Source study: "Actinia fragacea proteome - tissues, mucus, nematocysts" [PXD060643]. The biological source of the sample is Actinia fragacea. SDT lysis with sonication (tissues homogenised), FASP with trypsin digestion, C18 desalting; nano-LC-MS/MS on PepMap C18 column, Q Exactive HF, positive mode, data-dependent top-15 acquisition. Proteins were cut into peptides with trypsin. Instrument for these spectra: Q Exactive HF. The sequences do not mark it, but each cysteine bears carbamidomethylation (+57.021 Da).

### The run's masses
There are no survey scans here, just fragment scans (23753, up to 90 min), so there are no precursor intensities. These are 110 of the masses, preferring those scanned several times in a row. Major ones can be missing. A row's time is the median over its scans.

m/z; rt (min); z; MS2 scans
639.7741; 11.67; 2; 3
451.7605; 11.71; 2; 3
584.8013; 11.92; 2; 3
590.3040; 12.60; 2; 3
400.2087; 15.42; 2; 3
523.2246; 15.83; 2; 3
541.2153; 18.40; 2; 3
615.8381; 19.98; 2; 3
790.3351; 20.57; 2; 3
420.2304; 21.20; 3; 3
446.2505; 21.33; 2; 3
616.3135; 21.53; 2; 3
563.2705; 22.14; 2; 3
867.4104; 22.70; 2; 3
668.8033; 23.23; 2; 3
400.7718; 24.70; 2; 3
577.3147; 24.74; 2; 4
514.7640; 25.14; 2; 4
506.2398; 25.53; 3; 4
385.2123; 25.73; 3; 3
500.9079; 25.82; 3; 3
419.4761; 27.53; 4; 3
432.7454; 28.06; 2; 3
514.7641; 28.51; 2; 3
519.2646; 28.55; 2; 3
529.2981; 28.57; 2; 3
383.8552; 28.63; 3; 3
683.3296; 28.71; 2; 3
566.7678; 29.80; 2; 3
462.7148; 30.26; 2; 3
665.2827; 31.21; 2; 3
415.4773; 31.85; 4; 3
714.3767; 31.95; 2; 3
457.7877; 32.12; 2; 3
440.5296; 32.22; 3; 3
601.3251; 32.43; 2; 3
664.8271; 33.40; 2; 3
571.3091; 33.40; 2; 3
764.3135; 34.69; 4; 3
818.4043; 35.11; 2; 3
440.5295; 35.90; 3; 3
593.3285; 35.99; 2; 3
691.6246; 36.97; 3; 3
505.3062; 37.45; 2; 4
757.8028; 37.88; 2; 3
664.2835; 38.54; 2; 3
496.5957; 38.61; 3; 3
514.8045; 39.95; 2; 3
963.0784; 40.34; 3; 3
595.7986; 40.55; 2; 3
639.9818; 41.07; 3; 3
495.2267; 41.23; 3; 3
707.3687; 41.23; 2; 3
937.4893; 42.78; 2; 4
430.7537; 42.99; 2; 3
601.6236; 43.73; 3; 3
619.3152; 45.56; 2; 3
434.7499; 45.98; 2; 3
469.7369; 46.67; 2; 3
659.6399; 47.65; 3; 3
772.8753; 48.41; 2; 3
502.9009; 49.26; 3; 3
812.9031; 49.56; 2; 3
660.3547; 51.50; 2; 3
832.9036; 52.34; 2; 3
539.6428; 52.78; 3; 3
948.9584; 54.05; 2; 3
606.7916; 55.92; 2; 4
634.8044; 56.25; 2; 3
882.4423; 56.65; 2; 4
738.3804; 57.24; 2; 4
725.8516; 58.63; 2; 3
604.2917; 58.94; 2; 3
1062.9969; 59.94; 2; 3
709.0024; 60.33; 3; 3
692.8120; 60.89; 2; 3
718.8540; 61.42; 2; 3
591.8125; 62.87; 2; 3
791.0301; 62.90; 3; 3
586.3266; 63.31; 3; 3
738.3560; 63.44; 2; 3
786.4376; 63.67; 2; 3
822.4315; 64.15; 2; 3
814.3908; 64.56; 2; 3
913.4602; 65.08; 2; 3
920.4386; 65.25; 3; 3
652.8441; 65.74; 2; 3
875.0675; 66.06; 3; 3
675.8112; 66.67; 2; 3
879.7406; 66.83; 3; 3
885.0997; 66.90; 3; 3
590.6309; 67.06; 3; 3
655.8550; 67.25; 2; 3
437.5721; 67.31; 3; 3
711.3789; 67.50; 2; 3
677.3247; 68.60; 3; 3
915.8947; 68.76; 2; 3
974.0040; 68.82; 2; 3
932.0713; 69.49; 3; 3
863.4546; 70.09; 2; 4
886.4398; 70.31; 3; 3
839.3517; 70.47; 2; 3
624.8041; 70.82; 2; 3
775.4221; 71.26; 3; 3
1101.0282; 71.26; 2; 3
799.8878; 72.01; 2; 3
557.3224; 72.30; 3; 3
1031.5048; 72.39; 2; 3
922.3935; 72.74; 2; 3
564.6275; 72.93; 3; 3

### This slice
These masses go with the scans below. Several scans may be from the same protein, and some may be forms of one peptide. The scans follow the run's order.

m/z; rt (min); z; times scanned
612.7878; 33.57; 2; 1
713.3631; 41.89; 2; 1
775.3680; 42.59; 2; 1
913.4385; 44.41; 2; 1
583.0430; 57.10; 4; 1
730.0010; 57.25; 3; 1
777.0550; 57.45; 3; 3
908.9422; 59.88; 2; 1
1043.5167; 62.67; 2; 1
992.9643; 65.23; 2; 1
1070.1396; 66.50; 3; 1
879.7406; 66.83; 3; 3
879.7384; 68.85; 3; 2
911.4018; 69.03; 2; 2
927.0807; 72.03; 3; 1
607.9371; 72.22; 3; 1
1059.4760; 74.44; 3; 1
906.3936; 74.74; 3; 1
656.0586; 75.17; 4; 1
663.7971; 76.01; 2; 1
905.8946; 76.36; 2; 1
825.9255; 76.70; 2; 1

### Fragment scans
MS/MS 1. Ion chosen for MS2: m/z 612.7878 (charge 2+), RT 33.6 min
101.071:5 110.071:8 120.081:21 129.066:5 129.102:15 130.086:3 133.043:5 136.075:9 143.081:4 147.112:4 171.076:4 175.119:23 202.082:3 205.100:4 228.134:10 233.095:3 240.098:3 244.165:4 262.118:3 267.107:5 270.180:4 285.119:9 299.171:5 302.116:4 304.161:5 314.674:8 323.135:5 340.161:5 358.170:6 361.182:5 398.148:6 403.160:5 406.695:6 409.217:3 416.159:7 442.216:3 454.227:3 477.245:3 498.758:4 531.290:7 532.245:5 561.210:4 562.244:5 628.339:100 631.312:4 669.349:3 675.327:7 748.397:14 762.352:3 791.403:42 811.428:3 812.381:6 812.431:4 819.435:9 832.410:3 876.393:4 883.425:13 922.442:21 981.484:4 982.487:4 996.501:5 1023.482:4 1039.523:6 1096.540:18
First choice: GGSTMYPGIADR
Est. probability: 99%
Protein: Actin, cytoplasmic-like (LOC116301916, A0A6P8IJM9, Actinia tenebrosa)
Assigned peaks: {"628.339": "y6", "791.403": "y7", "175.119": "y1", "922.442": "y8", "285.119": "b4-H2O", "136.075": "immonium Y", "314.674": "y6^2+", "416.159": "b5-H2O", "531.290": "y5", "361.182": "y3", "205.100": "int(TM-CO)", "1023.482": "y9", "233.095": "int(TM)", "202.082": "b3", "454.227": "int(PGIAD)"}

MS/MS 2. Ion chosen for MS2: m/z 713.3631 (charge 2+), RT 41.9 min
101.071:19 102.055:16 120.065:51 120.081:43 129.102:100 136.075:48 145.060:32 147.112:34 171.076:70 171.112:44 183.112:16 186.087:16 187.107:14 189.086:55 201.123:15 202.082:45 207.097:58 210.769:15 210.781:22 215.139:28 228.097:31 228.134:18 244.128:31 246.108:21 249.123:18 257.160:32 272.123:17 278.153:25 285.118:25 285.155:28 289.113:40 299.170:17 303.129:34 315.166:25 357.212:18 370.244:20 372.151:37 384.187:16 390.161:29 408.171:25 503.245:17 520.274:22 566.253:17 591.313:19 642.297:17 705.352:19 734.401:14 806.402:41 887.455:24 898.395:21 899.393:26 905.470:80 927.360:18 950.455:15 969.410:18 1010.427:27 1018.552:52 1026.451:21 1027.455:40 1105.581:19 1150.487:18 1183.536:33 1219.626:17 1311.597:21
First choice: KDLYANTVLSGGST
Est. probability: 99%
Protein: Actin, cytoplasmic-like (LOC116301916, A0A6P8IJM9, Actinia tenebrosa)
Assigned peaks: {"905.470": "b8", "207.097": "y2", "189.086": "y2-H2O", "1018.552": "b9", "120.065": "y1", "136.075": "immonium Y", "202.082": "int(SGG)", "806.402": "b7", "289.113": "int(SGGS)", "303.129": "y4-H2O", "244.128": "b2", "390.161": "y5-H2O", "408.171": "y5", "315.166": "int(NTV)", "887.455": "b8-H2O", "520.274": "b4", "246.108": "y3-H2O", "1105.581": "b10", "705.352": "b6", "591.313": "b5", "357.212": "b3", "503.245": "b4-NH3", "1219.626": "b12", "102.055": "y1-H2O"}

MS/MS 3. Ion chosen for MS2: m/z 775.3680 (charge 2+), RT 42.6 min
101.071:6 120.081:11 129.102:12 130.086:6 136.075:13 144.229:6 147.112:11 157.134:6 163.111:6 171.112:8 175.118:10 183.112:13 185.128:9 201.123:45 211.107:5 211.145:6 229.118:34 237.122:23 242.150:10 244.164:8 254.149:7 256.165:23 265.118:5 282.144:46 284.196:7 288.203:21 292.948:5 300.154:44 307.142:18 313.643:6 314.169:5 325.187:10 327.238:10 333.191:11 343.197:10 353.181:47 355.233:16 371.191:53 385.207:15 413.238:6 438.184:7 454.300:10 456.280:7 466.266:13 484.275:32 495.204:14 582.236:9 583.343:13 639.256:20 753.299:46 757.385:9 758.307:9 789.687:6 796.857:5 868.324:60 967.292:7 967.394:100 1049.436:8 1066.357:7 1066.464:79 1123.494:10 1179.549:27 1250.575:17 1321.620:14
First choice: EVAALVVDNGSGMCK
Est. probability: 99%
Protein: a variant or close relative of Actin, cytoplasmic-like (LOC116301916, A0A6P8IJM9, Actinia tenebrosa)
Assigned peaks: {"967.394": "y9", "1066.464": "y10", "868.324": "y8", "371.191": "b4", "353.181": "b4-H2O", "282.144": "b3-H2O", "753.299": "y7", "201.123": "a2", "300.154": "b3", "229.118": "b2", "484.275": "b5", "1179.549": "y11", "256.165": "int(AAL)", "639.256": "y6", "307.142": "y2", "1250.575": "y12", "355.233": "int(VAAL)", "1321.620": "y13", "495.204": "y4", "466.266": "b5-H2O", "583.343": "b6", "129.102": "y1-H2O", "147.112": "y1", "343.197": "a4", "242.150": "int(VAA)", "185.128": "int(AL)", "582.236": "y5", "1049.436": "y10-NH3", "171.112": "int(VA)", "456.280": "a5", "284.196": "int(ALV)", "438.184": "y3", "130.086": "y1-NH3", "157.134": "int(AL-CO)", "314.169": "int(VVD)", "211.107": "b2-H2O"}

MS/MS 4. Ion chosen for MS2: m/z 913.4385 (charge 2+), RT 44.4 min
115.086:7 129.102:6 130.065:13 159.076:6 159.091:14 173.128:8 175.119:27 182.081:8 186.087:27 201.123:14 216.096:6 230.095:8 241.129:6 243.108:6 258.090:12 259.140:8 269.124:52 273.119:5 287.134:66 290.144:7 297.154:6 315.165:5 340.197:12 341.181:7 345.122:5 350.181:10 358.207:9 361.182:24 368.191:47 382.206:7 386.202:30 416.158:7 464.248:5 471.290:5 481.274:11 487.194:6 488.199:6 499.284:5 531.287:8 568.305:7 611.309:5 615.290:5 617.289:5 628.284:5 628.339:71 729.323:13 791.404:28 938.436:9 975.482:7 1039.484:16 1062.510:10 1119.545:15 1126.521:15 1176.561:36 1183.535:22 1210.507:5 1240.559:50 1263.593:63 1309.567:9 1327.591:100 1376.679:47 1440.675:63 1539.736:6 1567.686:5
Compared with scan 1, this peptide measures about 601.30 Da heavier. Recurring here: that scan's y1, y3, y5, y6 and y7.
First choice: ANTVLSGGSTM(+15.99)YPGIADR
Est. probability: 99%
Protein: Actin, cytoplasmic-like (LOC116301916, A0A6P8IJM9, Actinia tenebrosa)
Assigned peaks: {"1327.591": "y13", "628.339": "y6", "287.134": "b3", "1263.593": "y13-CH4SO", "1440.675": "y14", "269.124": "b3-H2O", "1240.559": "y12", "368.191": "b4-H2O", "1376.679": "y14-CH4SO", "1176.561": "y12-CH4SO", "386.202": "b4", "791.404": "y7", "186.087": "b2", "175.119": "y1", "361.182": "y3", "1183.535": "y11", "1039.484": "y9", "1119.545": "y11-CH4SO", "1126.521": "y10", "201.123": "int(TV)", "481.274": "b5-H2O", "358.207": "a4", "938.436": "y8", "259.140": "a3", "173.128": "int(TV-CO)", "531.287": "y5", "290.144": "y2", "975.482": "y9-CH4SO", "568.305": "b6-H2O", "297.154": "int(NTV-H2O)", "1539.736": "y15", "216.096": "int(NT)", "273.119": "y2-NH3", "471.290": "a5", "611.309": "y6-NH3", "315.165": "int(NTV)", "499.284": "b5"}

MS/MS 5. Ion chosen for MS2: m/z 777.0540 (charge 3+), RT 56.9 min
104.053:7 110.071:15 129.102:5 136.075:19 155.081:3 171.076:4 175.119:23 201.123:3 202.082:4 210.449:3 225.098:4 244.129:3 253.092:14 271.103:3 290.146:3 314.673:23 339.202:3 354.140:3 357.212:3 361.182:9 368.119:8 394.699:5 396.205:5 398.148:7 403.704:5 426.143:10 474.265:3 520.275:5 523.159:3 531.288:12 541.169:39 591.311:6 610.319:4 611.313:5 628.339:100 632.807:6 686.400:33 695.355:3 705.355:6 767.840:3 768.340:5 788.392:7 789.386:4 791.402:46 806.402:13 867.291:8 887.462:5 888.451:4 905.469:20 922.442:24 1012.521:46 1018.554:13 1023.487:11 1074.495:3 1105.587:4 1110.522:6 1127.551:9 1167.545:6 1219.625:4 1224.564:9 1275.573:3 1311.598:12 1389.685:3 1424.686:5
Relative to scan 2, the neutral mass is about 903.43 Da heavier. The peaks in common include scan 2's b4, b5, b6, b7, b8, b9, b10 and b12. Shifted by that mass: that scan's y1 to 1023.487 (y9 here), y2 to 1110.522 (y10 here), y5 to 1311.598 (y13 here).
First choice: KDLYANTVLSGGSTMYPGIADR
Est. probability: 99%
Protein: Actin, cytoplasmic-like (LOC116301916, A0A6P8IJM9, Actinia tenebrosa)
Assigned peaks: {"628.339": "y6", "791.402": "y7", "922.442": "y8", "175.119": "y1", "314.673": "y6^2+", "905.469": "b8", "136.075": "immonium Y", "1018.554": "b9", "806.402": "b7", "531.288": "y5", "1311.598": "y13", "1023.487": "y9", "361.182": "y3", "1224.564": "y12", "104.053": "immonium M", "788.392": "b7-H2O", "705.355": "b6", "591.311": "b5", "1167.545": "y11", "1110.522": "y10", "396.205": "y7^2+", "394.699": "b7-H2O^2+", "520.275": "b4", "403.704": "b7^2+", "611.313": "y6-NH3", "887.462": "b8-H2O", "1424.686": "y14", "1219.625": "b12", "202.082": "int(SGG)", "1105.587": "b10", "888.451": "b8-NH3", "610.319": "b12^2+", "474.265": "y4", "357.212": "b3", "201.123": "int(TV)", "695.355": "b14-H2O^2+", "339.202": "b3-H2O", "244.129": "b2", "155.081": "int(PG)", "290.146": "y2", "1389.685": "b14-H2O"}

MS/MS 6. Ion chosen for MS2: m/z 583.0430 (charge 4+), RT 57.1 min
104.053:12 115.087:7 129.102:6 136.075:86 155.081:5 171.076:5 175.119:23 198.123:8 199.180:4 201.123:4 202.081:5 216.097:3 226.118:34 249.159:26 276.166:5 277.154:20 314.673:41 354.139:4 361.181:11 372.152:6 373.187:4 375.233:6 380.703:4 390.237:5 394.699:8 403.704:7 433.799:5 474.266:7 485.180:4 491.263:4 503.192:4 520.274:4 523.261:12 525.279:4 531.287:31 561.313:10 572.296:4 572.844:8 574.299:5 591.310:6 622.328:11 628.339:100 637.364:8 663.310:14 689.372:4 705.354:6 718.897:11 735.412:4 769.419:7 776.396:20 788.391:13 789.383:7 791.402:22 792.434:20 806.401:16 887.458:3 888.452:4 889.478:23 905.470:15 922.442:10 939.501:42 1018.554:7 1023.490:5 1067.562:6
Same neutral mass as scan 5, at another charge and at about the same time. The peaks in common include that scan's y3, y4, y5, y6, y6^2+, y7, y8 and y9.
First choice: KDLYANTVLSGGSTMYPGIADR
Est. probability: 99%
Protein: Actin, cytoplasmic-like (LOC116301916, A0A6P8IJM9, Actinia tenebrosa)
Assigned peaks: {"628.339": "y6", "136.075": "immonium Y", "314.673": "y6^2+", "226.118": "b2-H2O", "531.287": "y5", "249.159": "int(LY-CO)", "175.119": "y1", "791.402": "y7", "277.154": "int(LY)", "806.401": "b7", "905.470": "b8", "788.391": "b7-H2O", "104.053": "immonium M", "361.181": "y3", "922.442": "y8", "394.699": "b7-H2O^2+", "1018.554": "b9", "474.266": "y4", "403.704": "b7^2+", "705.354": "b6", "591.310": "b5", "202.081": "int(SGG)", "1023.490": "y9", "155.081": "int(PG)", "520.274": "b4", "201.123": "int(TV)", "216.097": "int(NT)", "887.458": "b8-H2O"}

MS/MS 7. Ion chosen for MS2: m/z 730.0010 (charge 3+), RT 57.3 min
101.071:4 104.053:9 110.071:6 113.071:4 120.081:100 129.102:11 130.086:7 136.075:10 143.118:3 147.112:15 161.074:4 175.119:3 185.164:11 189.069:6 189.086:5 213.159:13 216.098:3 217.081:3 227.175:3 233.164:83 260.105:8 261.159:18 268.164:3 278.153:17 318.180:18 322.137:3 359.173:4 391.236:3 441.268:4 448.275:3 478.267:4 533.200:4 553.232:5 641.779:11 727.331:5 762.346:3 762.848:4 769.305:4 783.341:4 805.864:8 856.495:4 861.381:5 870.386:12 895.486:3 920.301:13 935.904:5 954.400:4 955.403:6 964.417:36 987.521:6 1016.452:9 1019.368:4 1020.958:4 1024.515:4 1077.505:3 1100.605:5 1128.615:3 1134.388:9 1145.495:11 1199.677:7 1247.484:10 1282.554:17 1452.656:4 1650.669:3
First choice: FLGMESAGIHETCYNSIMK
Est. probability: 99%
Protein: Actin, cytoplasmic-like (LOC116301916, A0A6P8IJM9, Actinia tenebrosa)
Assigned peaks: {"120.081": "immonium F", "233.164": "a2", "964.417": "y17^2+", "261.159": "b2", "318.180": "b3", "1282.554": "y10", "278.153": "y2", "147.112": "y1", "870.386": "y15^2+", "1145.495": "y9", "641.779": "y10^2+", "129.102": "y1-H2O", "136.075": "immonium Y", "1016.452": "y8", "104.053": "immonium M", "805.864": "y14^2+", "130.086": "y1-NH3", "110.071": "immonium H", "189.069": "int(GM)", "955.403": "y17-H2O^2+", "935.904": "y16^2+", "861.381": "y15-H2O^2+", "189.086": "int(ES-CO)", "1020.958": "y18^2+", "161.074": "int(GM-CO)", "478.267": "y4", "1452.656": "y12", "762.848": "y13^2+ iso1", "217.081": "int(ES)", "391.236": "y3", "216.098": "int(SAG)", "762.346": "y13^2+"}

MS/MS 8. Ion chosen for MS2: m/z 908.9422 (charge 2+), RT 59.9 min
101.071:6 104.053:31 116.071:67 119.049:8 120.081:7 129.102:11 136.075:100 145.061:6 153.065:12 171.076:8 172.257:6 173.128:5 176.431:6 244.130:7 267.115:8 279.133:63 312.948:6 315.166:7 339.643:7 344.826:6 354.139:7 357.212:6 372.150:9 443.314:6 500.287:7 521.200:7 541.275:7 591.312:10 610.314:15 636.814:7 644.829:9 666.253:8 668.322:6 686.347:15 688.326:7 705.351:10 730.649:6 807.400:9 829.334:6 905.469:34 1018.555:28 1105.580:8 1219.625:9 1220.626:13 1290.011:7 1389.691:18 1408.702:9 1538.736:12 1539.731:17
Against scan 2, this peptide measures about 391.16 Da heavier. Shared peaks include that scan's b2, b3, b5, b6, b8, b9, b10 and b12.
First choice: KDLYANTVLSGGSTMYP
Est. probability: 99%
Protein: Actin, cytoplasmic-like (LOC116301916, A0A6P8IJM9, Actinia tenebrosa)
Assigned peaks: {"136.075": "immonium Y", "116.071": "y1", "279.133": "y2", "905.469": "b8", "104.053": "immonium M", "1018.555": "b9", "1389.691": "b14-H2O", "1539.731": "b15 iso1", "610.314": "b12^2+", "1220.626": "b12 iso1", "1538.736": "b15", "705.351": "b6", "591.312": "b5", "1219.625": "b12", "644.829": "b13-H2O^2+", "1105.580": "b10", "315.166": "int(NTV)", "688.326": "b6-NH3", "244.130": "b2", "145.061": "int(SG)", "357.212": "b3"}

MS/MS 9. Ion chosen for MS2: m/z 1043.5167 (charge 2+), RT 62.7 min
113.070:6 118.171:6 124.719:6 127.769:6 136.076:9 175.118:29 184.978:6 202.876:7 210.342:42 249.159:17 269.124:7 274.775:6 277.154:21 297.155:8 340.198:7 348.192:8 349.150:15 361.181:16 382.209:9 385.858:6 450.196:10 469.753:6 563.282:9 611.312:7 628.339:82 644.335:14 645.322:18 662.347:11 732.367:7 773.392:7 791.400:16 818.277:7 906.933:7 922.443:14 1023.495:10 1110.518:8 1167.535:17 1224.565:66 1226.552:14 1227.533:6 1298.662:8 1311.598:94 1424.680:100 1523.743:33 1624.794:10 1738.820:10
Against scan 5, this peptide measures about 243.12 Da lighter. Shared peaks include scan 5's y7, y8, y9, y10, y11, y12, y13 and y14. Moved by the same mass: scan 5's b4 to 277.154 (b2 here), b5 to 348.192 (b3 here), b7 to 563.282 (b5 here), b8 to 662.347 (b6 here).
First choice: LYANTVLSGGSTMYPGIADR
Est. probability: 99%
Protein: Actin, cytoplasmic-like (LOC116301916, A0A6P8IJM9, Actinia tenebrosa)
Assigned peaks: {"1424.680": "y14", "1311.598": "y13", "628.339": "y6", "1224.565": "y12", "1523.743": "y15", "175.118": "y1", "277.154": "b2", "645.322": "b6-NH3", "1167.535": "y11", "249.159": "a2", "361.181": "y3", "791.400": "y7", "349.150": "int(YAN)", "922.443": "y8", "644.335": "b6-H2O", "662.347": "b6", "1624.794": "y16", "450.196": "int(YANT)", "1738.820": "y17", "1023.495": "y9", "563.282": "b5", "136.076": "immonium Y", "348.192": "b3", "1110.518": "y10", "611.312": "y6-NH3", "773.392": "y7-H2O"}

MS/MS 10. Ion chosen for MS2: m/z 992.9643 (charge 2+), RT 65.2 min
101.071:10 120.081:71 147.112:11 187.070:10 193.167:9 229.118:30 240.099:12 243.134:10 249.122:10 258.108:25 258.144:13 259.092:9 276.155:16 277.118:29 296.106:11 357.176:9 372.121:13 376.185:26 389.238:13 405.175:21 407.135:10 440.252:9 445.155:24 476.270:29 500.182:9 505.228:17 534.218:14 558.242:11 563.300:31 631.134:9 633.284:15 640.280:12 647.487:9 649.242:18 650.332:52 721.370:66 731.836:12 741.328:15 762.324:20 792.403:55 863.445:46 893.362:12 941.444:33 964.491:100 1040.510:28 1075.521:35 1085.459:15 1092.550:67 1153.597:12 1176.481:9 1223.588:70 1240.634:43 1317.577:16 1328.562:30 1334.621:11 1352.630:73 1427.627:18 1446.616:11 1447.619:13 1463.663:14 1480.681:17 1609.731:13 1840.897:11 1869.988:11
First choice: LDFEQEMQTAAASSSLEK
Est. probability: 99%
Protein: Actin, cytoplasmic-like (LOC116301916, A0A6P8IJM9, Actinia tenebrosa)
Assigned peaks: {"964.491": "y10", "1352.630": "y13", "120.081": "immonium F", "1223.588": "y12", "1092.550": "y11", "721.370": "y7", "792.403": "y8", "650.332": "y6", "863.445": "y9", "1075.521": "y11-NH3", "563.300": "y5", "229.118": "b2", "476.270": "y4", "277.118": "int(FE)", "376.185": "b3", "258.108": "int(EQ)", "405.175": "int(FEQ)", "762.324": "b6", "505.228": "b4", "1480.681": "y14", "276.155": "y2", "1317.577": "b12-H2O", "633.284": "b5", "1463.663": "y14-NH3", "534.218": "int(FEQE)", "258.144": "y2-H2O", "1609.731": "y15", "389.238": "y3", "240.099": "int(EQ-H2O)", "893.362": "b7", "731.836": "y14-H2O^2+", "1334.621": "y13-H2O", "147.112": "y1", "101.071": "immonium Q", "243.134": "int(LE)", "249.122": "int(FE-CO)", "1176.481": "b10-NH3"}

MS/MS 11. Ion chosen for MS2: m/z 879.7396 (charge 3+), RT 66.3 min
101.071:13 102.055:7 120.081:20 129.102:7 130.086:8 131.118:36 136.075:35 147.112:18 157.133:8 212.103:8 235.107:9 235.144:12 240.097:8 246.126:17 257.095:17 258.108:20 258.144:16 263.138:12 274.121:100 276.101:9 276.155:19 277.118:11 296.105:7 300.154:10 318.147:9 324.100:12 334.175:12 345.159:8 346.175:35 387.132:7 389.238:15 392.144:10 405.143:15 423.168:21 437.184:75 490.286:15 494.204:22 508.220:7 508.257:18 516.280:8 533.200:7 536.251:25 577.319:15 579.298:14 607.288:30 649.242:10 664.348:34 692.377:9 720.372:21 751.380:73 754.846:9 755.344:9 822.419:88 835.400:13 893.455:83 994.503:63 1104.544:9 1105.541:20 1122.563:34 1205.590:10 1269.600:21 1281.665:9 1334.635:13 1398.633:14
First choice: no reliable match

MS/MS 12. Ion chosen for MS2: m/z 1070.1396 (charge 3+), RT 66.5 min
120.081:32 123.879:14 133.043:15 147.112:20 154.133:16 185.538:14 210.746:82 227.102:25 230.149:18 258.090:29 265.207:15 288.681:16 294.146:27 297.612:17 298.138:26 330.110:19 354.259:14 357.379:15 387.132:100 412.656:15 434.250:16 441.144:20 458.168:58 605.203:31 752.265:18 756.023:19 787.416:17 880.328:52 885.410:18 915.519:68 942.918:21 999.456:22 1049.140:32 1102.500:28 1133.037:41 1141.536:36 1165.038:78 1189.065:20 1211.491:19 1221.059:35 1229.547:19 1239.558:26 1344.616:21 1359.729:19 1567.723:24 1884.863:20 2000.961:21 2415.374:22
First choice: CPEAM(+15.99)FQPSFLGMESAGIHETTYNSIM(+15.99)K
Est. probability: 90%
Protein: a variant or close relative of Actin, cytoplasmic-like (LOC116301916, A0A6P8IJM9, Actinia tenebrosa)
Assigned peaks: {"387.132": "b3", "1165.038": "y21^2+", "458.168": "b4", "880.328": "b7", "1133.037": "y21-CH4SO^2+", "120.081": "immonium F", "605.203": "b5", "258.090": "b2", "1102.500": "y9", "294.146": "y2", "298.138": "int(PEA)", "1239.558": "y10", "227.102": "int(PE)", "1567.723": "y14", "999.456": "y18^2+", "942.918": "y17^2+", "147.112": "y1", "1211.491": "b10", "230.149": "y2-CH4SO", "752.265": "b6", "133.043": "a1"}

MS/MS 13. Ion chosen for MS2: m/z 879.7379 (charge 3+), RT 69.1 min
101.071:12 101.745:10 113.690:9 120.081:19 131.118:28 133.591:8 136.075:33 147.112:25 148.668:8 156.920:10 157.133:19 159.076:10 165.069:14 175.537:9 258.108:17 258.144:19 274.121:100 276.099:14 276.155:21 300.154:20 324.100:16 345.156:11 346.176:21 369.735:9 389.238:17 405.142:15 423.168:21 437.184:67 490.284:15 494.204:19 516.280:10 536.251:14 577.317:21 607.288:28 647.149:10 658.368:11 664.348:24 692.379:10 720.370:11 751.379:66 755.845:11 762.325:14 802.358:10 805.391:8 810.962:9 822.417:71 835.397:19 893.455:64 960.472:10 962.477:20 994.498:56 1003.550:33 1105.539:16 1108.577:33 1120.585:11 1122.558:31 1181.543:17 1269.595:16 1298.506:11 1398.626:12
First choice: unassigned

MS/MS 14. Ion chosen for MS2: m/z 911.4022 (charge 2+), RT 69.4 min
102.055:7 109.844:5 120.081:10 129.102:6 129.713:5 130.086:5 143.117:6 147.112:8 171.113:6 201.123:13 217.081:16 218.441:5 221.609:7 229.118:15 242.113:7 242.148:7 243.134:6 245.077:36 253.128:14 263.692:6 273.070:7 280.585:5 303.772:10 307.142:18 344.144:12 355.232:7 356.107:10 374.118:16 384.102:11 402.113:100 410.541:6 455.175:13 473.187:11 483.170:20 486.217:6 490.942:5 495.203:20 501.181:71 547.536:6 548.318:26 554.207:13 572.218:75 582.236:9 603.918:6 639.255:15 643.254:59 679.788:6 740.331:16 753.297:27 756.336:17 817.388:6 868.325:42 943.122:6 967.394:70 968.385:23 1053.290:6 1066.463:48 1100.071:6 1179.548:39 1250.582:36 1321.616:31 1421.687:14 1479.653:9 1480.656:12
Against scan 3, the neutral mass is about 272.07 Da heavier. Shared peaks include that scan's y6, y7, y8, y9, y10, y11, y12 and y13. Shifted by that mass: scan 3's b2 to 501.181 (b4 here), b3 to 572.218 (b5 here), b4 to 643.254 (b6 here), b5 to 756.336 (b7 here).
First choice: (+42.01)-DDEVAALVVDNGSGMCK
Est. probability: 99%
Protein: a variant or close relative of Actin, cytoplasmic-like (LOC116301916, A0A6P8IJM9, Actinia tenebrosa)
Assigned peaks: {"402.113": "b3", "572.218": "b5", "501.181": "b4", "967.394": "y9", "643.254": "b6", "1066.463": "y10", "868.325": "y8", "1179.548": "y11", "245.077": "a2", "1250.582": "y12", "1321.616": "y13", "753.297": "y7", "483.170": "b4-H2O", "495.203": "y4", "307.142": "y2", "756.336": "b7", "374.118": "a3", "639.255": "y6", "229.118": "int(EV)", "201.123": "int(EV-CO)", "554.207": "b5-H2O", "344.144": "int(DEV)", "384.102": "b3-H2O", "473.187": "a4", "582.236": "y5", "147.112": "y1", "355.232": "int(VAAL)", "273.070": "b2", "102.055": "immonium E", "242.148": "int(VAA)", "129.102": "y1-H2O", "171.113": "int(VA)", "143.117": "int(VA-CO)", "130.086": "y1-NH3"}

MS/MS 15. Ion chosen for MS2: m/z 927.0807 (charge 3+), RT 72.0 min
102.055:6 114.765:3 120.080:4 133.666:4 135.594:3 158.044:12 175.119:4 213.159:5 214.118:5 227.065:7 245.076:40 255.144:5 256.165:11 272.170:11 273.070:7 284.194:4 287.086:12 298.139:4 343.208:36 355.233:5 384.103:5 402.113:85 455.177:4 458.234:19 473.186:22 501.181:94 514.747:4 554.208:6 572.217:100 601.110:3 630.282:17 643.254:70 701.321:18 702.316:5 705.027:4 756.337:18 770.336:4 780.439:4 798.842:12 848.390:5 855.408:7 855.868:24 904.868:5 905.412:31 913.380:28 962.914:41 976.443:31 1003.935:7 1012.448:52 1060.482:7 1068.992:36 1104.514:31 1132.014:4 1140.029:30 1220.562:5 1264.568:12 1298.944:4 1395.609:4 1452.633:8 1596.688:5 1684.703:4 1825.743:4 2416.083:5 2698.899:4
Against scan 14, this peptide measures about 957.43 Da heavier. Shared peaks include scan 14's b2, b3, b4, b5, b6 and b7. Shifted by that mass: that scan's y2 to 1264.568 (y12 here), y4 to 1452.633 (y14 here), y6 to 1596.688 (y16 here), y8 to 1825.743 (y18 here).
First choice: (+42.01)-DDEVAALVVDNGSGMCKAGFAGDDAPR
Est. probability: 99%
Protein: a variant or close relative of Actin, cytoplasmic-like (LOC116301916, A0A6P8IJM9, Actinia tenebrosa)
Assigned peaks: {"572.217": "b5", "501.181": "b4", "402.113": "b3", "643.254": "b6", "1012.448": "y20^2+", "962.914": "y19^2+", "245.076": "a2", "343.208": "y3", "1068.992": "y21^2+", "905.412": "y9", "1104.514": "y22^2+", "976.443": "y10", "1140.029": "y23^2+", "913.380": "y18^2+", "855.868": "y17^2+", "473.186": "a4", "458.234": "y4", "756.337": "b7", "701.321": "y7", "630.282": "y6", "798.842": "y16^2+", "158.044": "b1", "1264.568": "y12", "256.165": "int(AAL)", "272.170": "y2", "1452.633": "y14", "273.070": "b2", "1003.935": "y20-NH3^2+", "1060.482": "y21-NH3^2+", "855.408": "b8", "102.055": "immonium E", "554.208": "b5-H2O", "355.233": "int(VAAL)", "1596.688": "y16", "904.868": "y18-NH3^2+", "848.390": "y8", "384.103": "b3-H2O", "213.159": "int(LV)", "255.144": "y2-NH3", "175.119": "y1", "1825.743": "y18", "770.336": "y15^2+", "1395.609": "y13", "120.080": "immonium F", "284.194": "int(ALV)"}

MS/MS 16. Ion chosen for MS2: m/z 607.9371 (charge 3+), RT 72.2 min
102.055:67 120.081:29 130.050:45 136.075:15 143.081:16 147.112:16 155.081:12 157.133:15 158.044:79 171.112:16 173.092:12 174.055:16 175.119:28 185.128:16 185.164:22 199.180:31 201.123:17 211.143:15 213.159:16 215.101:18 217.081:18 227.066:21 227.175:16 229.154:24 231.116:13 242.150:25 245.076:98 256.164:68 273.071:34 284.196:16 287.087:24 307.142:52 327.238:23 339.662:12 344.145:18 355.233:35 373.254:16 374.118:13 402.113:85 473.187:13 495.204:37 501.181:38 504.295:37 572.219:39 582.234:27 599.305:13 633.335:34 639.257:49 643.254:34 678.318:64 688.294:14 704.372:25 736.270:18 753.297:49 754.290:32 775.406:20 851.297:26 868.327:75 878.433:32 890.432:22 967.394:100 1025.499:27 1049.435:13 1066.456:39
The same neutral mass as scan 14, in a different charge state, but 3 min later. The peaks in common include scan 14's y2, y4, y5, y6, y7, y8, y9 and y10.
First choice: (+42.01)-DDEVAALVVDNGSGMCK
Est. probability: 99%
Protein: a variant or close relative of Actin, cytoplasmic-like (LOC116301916, A0A6P8IJM9, Actinia tenebrosa)
Assigned peaks: {"967.394": "y9", "245.076": "a2", "402.113": "b3", "158.044": "b1", "868.327": "y8", "256.164": "int(AAL)", "102.055": "immonium E", "307.142": "y2", "753.297": "y7", "639.257": "y6", "130.050": "a1", "1066.456": "y10", "572.219": "b5", "501.181": "b4", "495.204": "y4", "355.233": "int(VAAL)", "643.254": "b6", "273.071": "b2", "582.234": "y5", "851.297": "y8-NH3", "242.150": "int(VAA)", "185.164": "int(LV-CO)", "344.145": "int(DEV)", "215.101": "int(VD)", "736.270": "y7-NH3", "171.112": "int(VA)", "185.128": "int(AL)", "143.081": "int(AA)", "213.159": "int(LV)", "284.196": "int(ALV)", "147.112": "y1", "157.133": "int(AL-CO)", "374.118": "a3", "1049.435": "y10-NH3", "473.187": "a4"}

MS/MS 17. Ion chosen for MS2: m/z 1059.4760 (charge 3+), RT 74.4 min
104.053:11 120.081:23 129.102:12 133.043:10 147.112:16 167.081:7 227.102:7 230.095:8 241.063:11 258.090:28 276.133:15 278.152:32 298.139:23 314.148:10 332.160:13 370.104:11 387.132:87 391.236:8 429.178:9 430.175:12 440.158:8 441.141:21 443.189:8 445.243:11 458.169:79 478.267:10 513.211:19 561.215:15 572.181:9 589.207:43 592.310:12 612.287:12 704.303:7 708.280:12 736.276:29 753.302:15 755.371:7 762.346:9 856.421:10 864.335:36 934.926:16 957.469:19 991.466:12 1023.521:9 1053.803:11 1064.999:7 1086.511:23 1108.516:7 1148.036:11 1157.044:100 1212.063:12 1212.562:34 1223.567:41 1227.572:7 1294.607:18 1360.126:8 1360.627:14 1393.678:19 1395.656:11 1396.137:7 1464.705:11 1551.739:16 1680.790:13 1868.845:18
Compared with scan 12, the neutral mass is about 31.99 Da lighter. Shared peaks include scan 12's b2, b3, b4 and y1.
First choice: CPEAMFQPSFLGMESAGIHETTYNSIMK
Est. probability: 99%
Protein: a variant or close relative of Actin, cytoplasmic-like (LOC116301916, A0A6P8IJM9, Actinia tenebrosa)
Assigned peaks: {"1157.044": "y21^2+", "387.132": "b3", "458.169": "b4", "589.207": "b5", "1223.567": "y10", "864.335": "b7", "1212.562": "y22-NH3^2+", "278.152": "y2", "736.276": "b6", "258.090": "b2", "120.081": "immonium F", "298.139": "int(PEA)", "1086.511": "y9", "1393.678": "y12", "957.469": "y8", "1868.845": "y17", "1294.607": "y23^2+", "147.112": "y1", "1551.739": "y14", "934.926": "y17^2+", "561.215": "a5", "276.133": "int(FQ)", "1360.627": "y24^2+ iso1", "1680.790": "y15", "332.160": "int(PSF)", "1212.063": "y22-H2O^2+", "612.287": "y10^2+", "991.466": "y18^2+", "708.280": "a6", "430.175": "a4", "592.310": "y5", "129.102": "y1-H2O", "1464.705": "y13", "104.053": "immonium M", "1053.803": "parent-NH3^3+", "1148.036": "y21-H2O^2+", "1395.656": "y25^2+", "445.243": "int(PSFL)", "133.043": "a1", "314.148": "int(PSF-H2O)", "856.421": "y7", "478.267": "y4", "429.178": "int(PEAM)", "391.236": "y3", "230.095": "a2", "440.158": "b4-H2O", "1360.126": "y24^2+", "227.102": "int(PE)", "1064.999": "y19^2+", "1108.516": "y20^2+", "755.371": "y6", "704.303": "int(PEAMFQ)"}

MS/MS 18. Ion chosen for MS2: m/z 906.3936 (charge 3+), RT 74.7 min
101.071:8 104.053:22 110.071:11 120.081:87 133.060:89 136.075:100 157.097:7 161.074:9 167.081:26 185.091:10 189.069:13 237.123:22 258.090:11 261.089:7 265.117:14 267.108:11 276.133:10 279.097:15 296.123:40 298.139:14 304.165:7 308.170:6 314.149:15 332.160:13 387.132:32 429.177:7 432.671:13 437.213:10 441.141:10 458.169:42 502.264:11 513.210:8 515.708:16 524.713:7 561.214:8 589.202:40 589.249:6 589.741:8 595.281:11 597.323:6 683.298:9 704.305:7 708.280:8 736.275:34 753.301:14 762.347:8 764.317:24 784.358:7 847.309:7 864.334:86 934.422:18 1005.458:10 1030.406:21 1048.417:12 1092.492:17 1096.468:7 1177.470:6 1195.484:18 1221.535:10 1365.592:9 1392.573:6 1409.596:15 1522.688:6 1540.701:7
Compared with scan 17, the neutral mass is about 459.25 Da lighter. Recurring here: scan 17's b2, b3, b4, b6 and b7. Shifted by that mass: that scan's y5 to 133.060 (y1 here), y6 to 296.123 (y2 here), y10 to 764.317 (y6 here), y12 to 934.422 (y8 here), y13 to 1005.458 (y9 here).
First choice: CPEAMFQPSFLGMESAGIHETTYN
Est. probability: 99%
Protein: a variant or close relative of Actin, cytoplasmic-like (LOC116301916, A0A6P8IJM9, Actinia tenebrosa)
Assigned peaks: {"136.075": "immonium Y", "133.060": "y1", "120.081": "immonium F", "864.334": "b7", "458.169": "b4", "296.123": "y2", "736.275": "b6", "387.132": "b3", "167.081": "int(PS-H2O)", "764.317": "y6", "104.053": "immonium M", "237.123": "int(TY-CO)", "1030.406": "b9-H2O", "1195.484": "b10", "934.422": "y8", "1092.492": "y10", "1409.596": "y13", "279.097": "y2-NH3", "314.149": "int(PSF-H2O)", "265.117": "int(TY)", "298.139": "int(PEA)", "189.069": "int(GM)", "332.160": "int(PSF)", "1048.417": "b9", "502.264": "int(PSFLG)", "267.108": "int(HE)", "110.071": "immonium H", "258.090": "b2", "437.213": "int(GIHE)", "1221.535": "y11", "185.091": "int(PS)", "276.133": "int(FQ)", "1005.458": "y9", "161.074": "int(GM-CO)", "1365.592": "b12", "708.280": "a6", "101.071": "immonium Q", "157.097": "int(PS-CO)", "429.177": "int(PEAM)", "847.309": "b7-NH3", "704.305": "int(PEAMFQ)", "261.089": "int(ME)", "1177.470": "b10-H2O", "1522.688": "y14", "308.170": "int(GIH)", "1392.573": "y13-NH3"}

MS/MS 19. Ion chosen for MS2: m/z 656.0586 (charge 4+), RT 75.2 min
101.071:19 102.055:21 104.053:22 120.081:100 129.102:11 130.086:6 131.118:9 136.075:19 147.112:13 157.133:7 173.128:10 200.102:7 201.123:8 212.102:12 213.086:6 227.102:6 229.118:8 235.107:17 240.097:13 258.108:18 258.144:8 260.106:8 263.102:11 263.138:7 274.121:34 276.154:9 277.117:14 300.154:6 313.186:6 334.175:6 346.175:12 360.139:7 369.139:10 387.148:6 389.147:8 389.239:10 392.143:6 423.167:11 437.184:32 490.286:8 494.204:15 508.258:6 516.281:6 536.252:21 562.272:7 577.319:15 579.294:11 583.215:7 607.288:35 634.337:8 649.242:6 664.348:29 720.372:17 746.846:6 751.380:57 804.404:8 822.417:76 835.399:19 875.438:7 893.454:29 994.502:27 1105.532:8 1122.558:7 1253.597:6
First choice: not identified

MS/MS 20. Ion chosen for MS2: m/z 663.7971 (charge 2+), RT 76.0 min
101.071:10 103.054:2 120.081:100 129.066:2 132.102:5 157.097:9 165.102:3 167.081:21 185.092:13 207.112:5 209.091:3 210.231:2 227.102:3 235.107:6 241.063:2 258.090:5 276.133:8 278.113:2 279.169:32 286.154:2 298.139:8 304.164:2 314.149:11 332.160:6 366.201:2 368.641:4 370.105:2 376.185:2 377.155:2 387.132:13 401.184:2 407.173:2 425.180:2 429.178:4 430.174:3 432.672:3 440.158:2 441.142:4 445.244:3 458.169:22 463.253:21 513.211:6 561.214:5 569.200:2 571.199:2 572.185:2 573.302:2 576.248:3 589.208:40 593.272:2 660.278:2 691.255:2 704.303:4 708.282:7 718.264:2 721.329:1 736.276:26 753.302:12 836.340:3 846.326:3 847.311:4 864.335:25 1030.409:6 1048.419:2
Against scan 18, this peptide measures about 1390.58 Da lighter. Shared peaks include scan 18's b2, b3, b4, b6, b7 and b9.
First choice: CPEAMFQPSFL
Est. probability: 99%
Protein: Actin, cytoplasmic-like (LOC116301916, A0A6P8IJM9, Actinia tenebrosa)
Assigned peaks: {"120.081": "immonium F", "589.208": "b5", "279.169": "y2", "736.276": "b6", "864.335": "b7", "458.169": "b4", "167.081": "int(PS-H2O)", "463.253": "y4", "185.092": "int(PS)", "387.132": "b3", "314.149": "int(PSF-H2O)", "101.071": "immonium Q", "157.097": "int(PS-CO)", "298.139": "int(PEA)", "276.133": "int(FQ)", "708.282": "a6", "332.160": "int(PSF)", "235.107": "int(SF)", "1030.409": "b9-H2O", "132.102": "y1", "561.214": "a5", "258.090": "b2", "207.112": "int(SF-CO)", "429.178": "int(PEAM)", "704.303": "int(PEAMFQ)", "847.311": "b7-NH3", "846.326": "b7-H2O", "209.091": "int(PE-H2O)", "430.174": "a4", "445.244": "y4-H2O", "576.248": "int(PEAMF)", "227.102": "int(PE)", "836.340": "a7", "718.264": "b6-H2O", "440.158": "b4-H2O", "407.173": "int(MFQ)", "366.201": "y3", "573.302": "y5-H2O", "571.199": "b5-H2O", "1048.419": "b9"}

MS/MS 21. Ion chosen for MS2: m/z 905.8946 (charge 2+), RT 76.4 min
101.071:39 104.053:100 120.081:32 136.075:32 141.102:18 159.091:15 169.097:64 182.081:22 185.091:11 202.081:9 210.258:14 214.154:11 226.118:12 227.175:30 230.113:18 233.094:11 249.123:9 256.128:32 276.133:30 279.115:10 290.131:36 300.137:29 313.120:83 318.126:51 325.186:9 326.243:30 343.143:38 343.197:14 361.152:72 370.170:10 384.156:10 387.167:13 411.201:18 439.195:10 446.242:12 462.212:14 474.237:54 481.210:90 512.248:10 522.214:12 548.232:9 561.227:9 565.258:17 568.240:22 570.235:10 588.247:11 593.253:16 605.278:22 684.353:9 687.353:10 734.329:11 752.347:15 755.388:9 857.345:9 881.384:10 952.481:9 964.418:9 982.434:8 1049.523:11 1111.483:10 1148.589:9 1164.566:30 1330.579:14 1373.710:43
First choice: MTQIMFETFNSPAMY
Est. probability: 99%
Protein: Actin, cytoplasmic-like (LOC116301916, A0A6P8IJM9, Actinia tenebrosa)
Assigned peaks: {"104.053": "immonium M", "481.210": "y4", "313.120": "y2", "361.152": "b3", "169.097": "int(PA)", "474.237": "b4", "101.071": "immonium Q", "343.143": "b3-H2O", "120.081": "immonium F", "256.128": "int(SPA)", "136.075": "immonium Y", "300.137": "int(PAM)", "568.240": "y5", "605.278": "b5", "182.081": "y1", "141.102": "int(PA-CO)", "230.113": "int(TQ)", "752.347": "b6", "343.197": "int(TQI)", "1330.579": "b11", "387.167": "int(SPAM)", "446.242": "a4", "233.094": "b2", "588.247": "b5-NH3", "734.329": "b6-H2O", "185.091": "int(SP)", "279.115": "int(MF)", "881.384": "b7", "1111.483": "b9-H2O", "370.170": "int(NSPA)", "384.156": "y3", "249.123": "int(TF)", "202.081": "int(NS)", "964.418": "b8-H2O", "325.186": "int(TQI-H2O)", "982.434": "b8"}

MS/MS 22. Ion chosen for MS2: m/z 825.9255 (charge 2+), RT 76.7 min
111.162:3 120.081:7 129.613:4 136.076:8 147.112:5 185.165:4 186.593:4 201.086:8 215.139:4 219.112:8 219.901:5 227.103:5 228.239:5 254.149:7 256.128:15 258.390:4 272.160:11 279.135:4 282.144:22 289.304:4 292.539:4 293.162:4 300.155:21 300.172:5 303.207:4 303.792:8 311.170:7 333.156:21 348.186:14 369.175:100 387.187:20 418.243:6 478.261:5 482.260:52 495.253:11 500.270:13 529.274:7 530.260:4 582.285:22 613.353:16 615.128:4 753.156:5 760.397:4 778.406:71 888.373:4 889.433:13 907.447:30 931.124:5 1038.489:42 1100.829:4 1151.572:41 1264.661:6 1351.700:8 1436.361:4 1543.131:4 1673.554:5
First choice: (+42.01)-ASVSILMEPVSFGGSK
Est. probability: 99%
Protein: Protein lifeguard 4-like (LOC116295617, A0A6P8HVI7, Actinia tenebrosa)
Assigned peaks: {"369.175": "b4-H2O", "778.406": "y8", "482.260": "b5-H2O", "1038.489": "y10", "1151.572": "y11", "907.447": "y9", "582.285": "y6", "282.144": "b3-H2O", "300.155": "b3", "387.187": "b4", "613.353": "b6", "348.186": "y4", "500.270": "b5", "889.433": "y9-H2O", "495.253": "y5", "272.160": "a3", "201.086": "b2", "120.081": "immonium F", "1264.661": "y12", "147.112": "y1", "227.103": "int(EP)", "760.397": "y8-H2O"}

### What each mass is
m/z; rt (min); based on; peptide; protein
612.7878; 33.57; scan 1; GGSTMYPGIADR; Actin, cytoplasmic-like (A0A6P8IJM9)
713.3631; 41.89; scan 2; KDLYANTVLSGGST; Actin, cytoplasmic-like (A0A6P8IJM9)
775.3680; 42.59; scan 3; EVAALVVDNGSGMCK; a variant or close relative of Actin, cytoplasmic-like (A0A6P8IJM9)
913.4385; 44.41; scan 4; ANTVLSGGSTM(+15.99)YPGIADR; Actin, cytoplasmic-like (A0A6P8IJM9)
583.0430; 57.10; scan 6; KDLYANTVLSGGSTMYPGIADR; Actin, cytoplasmic-like (A0A6P8IJM9)
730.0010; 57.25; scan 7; FLGMESAGIHETCYNSIMK; Actin, cytoplasmic-like (A0A6P8IJM9)
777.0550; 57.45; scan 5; KDLYANTVLSGGSTMYPGIADR; Actin, cytoplasmic-like (A0A6P8IJM9)
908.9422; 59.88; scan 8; KDLYANTVLSGGSTMYP; Actin, cytoplasmic-like (A0A6P8IJM9)
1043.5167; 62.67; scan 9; LYANTVLSGGSTMYPGIADR; Actin, cytoplasmic-like (A0A6P8IJM9)
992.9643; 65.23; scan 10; LDFEQEMQTAAASSSLEK; Actin, cytoplasmic-like (A0A6P8IJM9)
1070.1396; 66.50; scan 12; CPEAM(+15.99)FQPSFLGMESAGIHETTYNSIM(+15.99)K; a variant or close relative of Actin, cytoplasmic-like (A0A6P8IJM9)
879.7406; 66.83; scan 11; unknown; -
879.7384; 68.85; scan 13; unknown; -
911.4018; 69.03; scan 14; (+42.01)-DDEVAALVVDNGSGMCK; a variant or close relative of Actin, cytoplasmic-like (A0A6P8IJM9)
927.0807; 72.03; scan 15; (+42.01)-DDEVAALVVDNGSGMCKAGFAGDDAPR; a variant or close relative of Actin, cytoplasmic-like (A0A6P8IJM9)
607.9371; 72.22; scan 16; (+42.01)-DDEVAALVVDNGSGMCK; a variant or close relative of Actin, cytoplasmic-like (A0A6P8IJM9)
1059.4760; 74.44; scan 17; CPEAMFQPSFLGMESAGIHETTYNSIMK; a variant or close relative of Actin, cytoplasmic-like (A0A6P8IJM9)
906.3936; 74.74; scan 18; CPEAMFQPSFLGMESAGIHETTYN; a variant or close relative of Actin, cytoplasmic-like (A0A6P8IJM9)
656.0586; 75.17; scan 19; unknown; -
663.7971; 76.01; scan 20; CPEAMFQPSFL; Actin, cytoplasmic-like (A0A6P8IJM9)
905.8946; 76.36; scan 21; MTQIMFETFNSPAMY; Actin, cytoplasmic-like (A0A6P8IJM9)
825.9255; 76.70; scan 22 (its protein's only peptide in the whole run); (+42.01)-ASVSILMEPVSFGGSK; Protein lifeguard 4-like (A0A6P8HVI7) (rests on one peptide)

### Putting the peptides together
- Scans 1, 2, 3, 4, 5, 6, 7, 8, 9, 10, 12, 14, 15, 16, 17, 18, 20 and 21: 15 peptides of Actin, cytoplasmic-like (LOC116301916, A0A6P8IJM9, Actinia tenebrosa) or of its close relatives.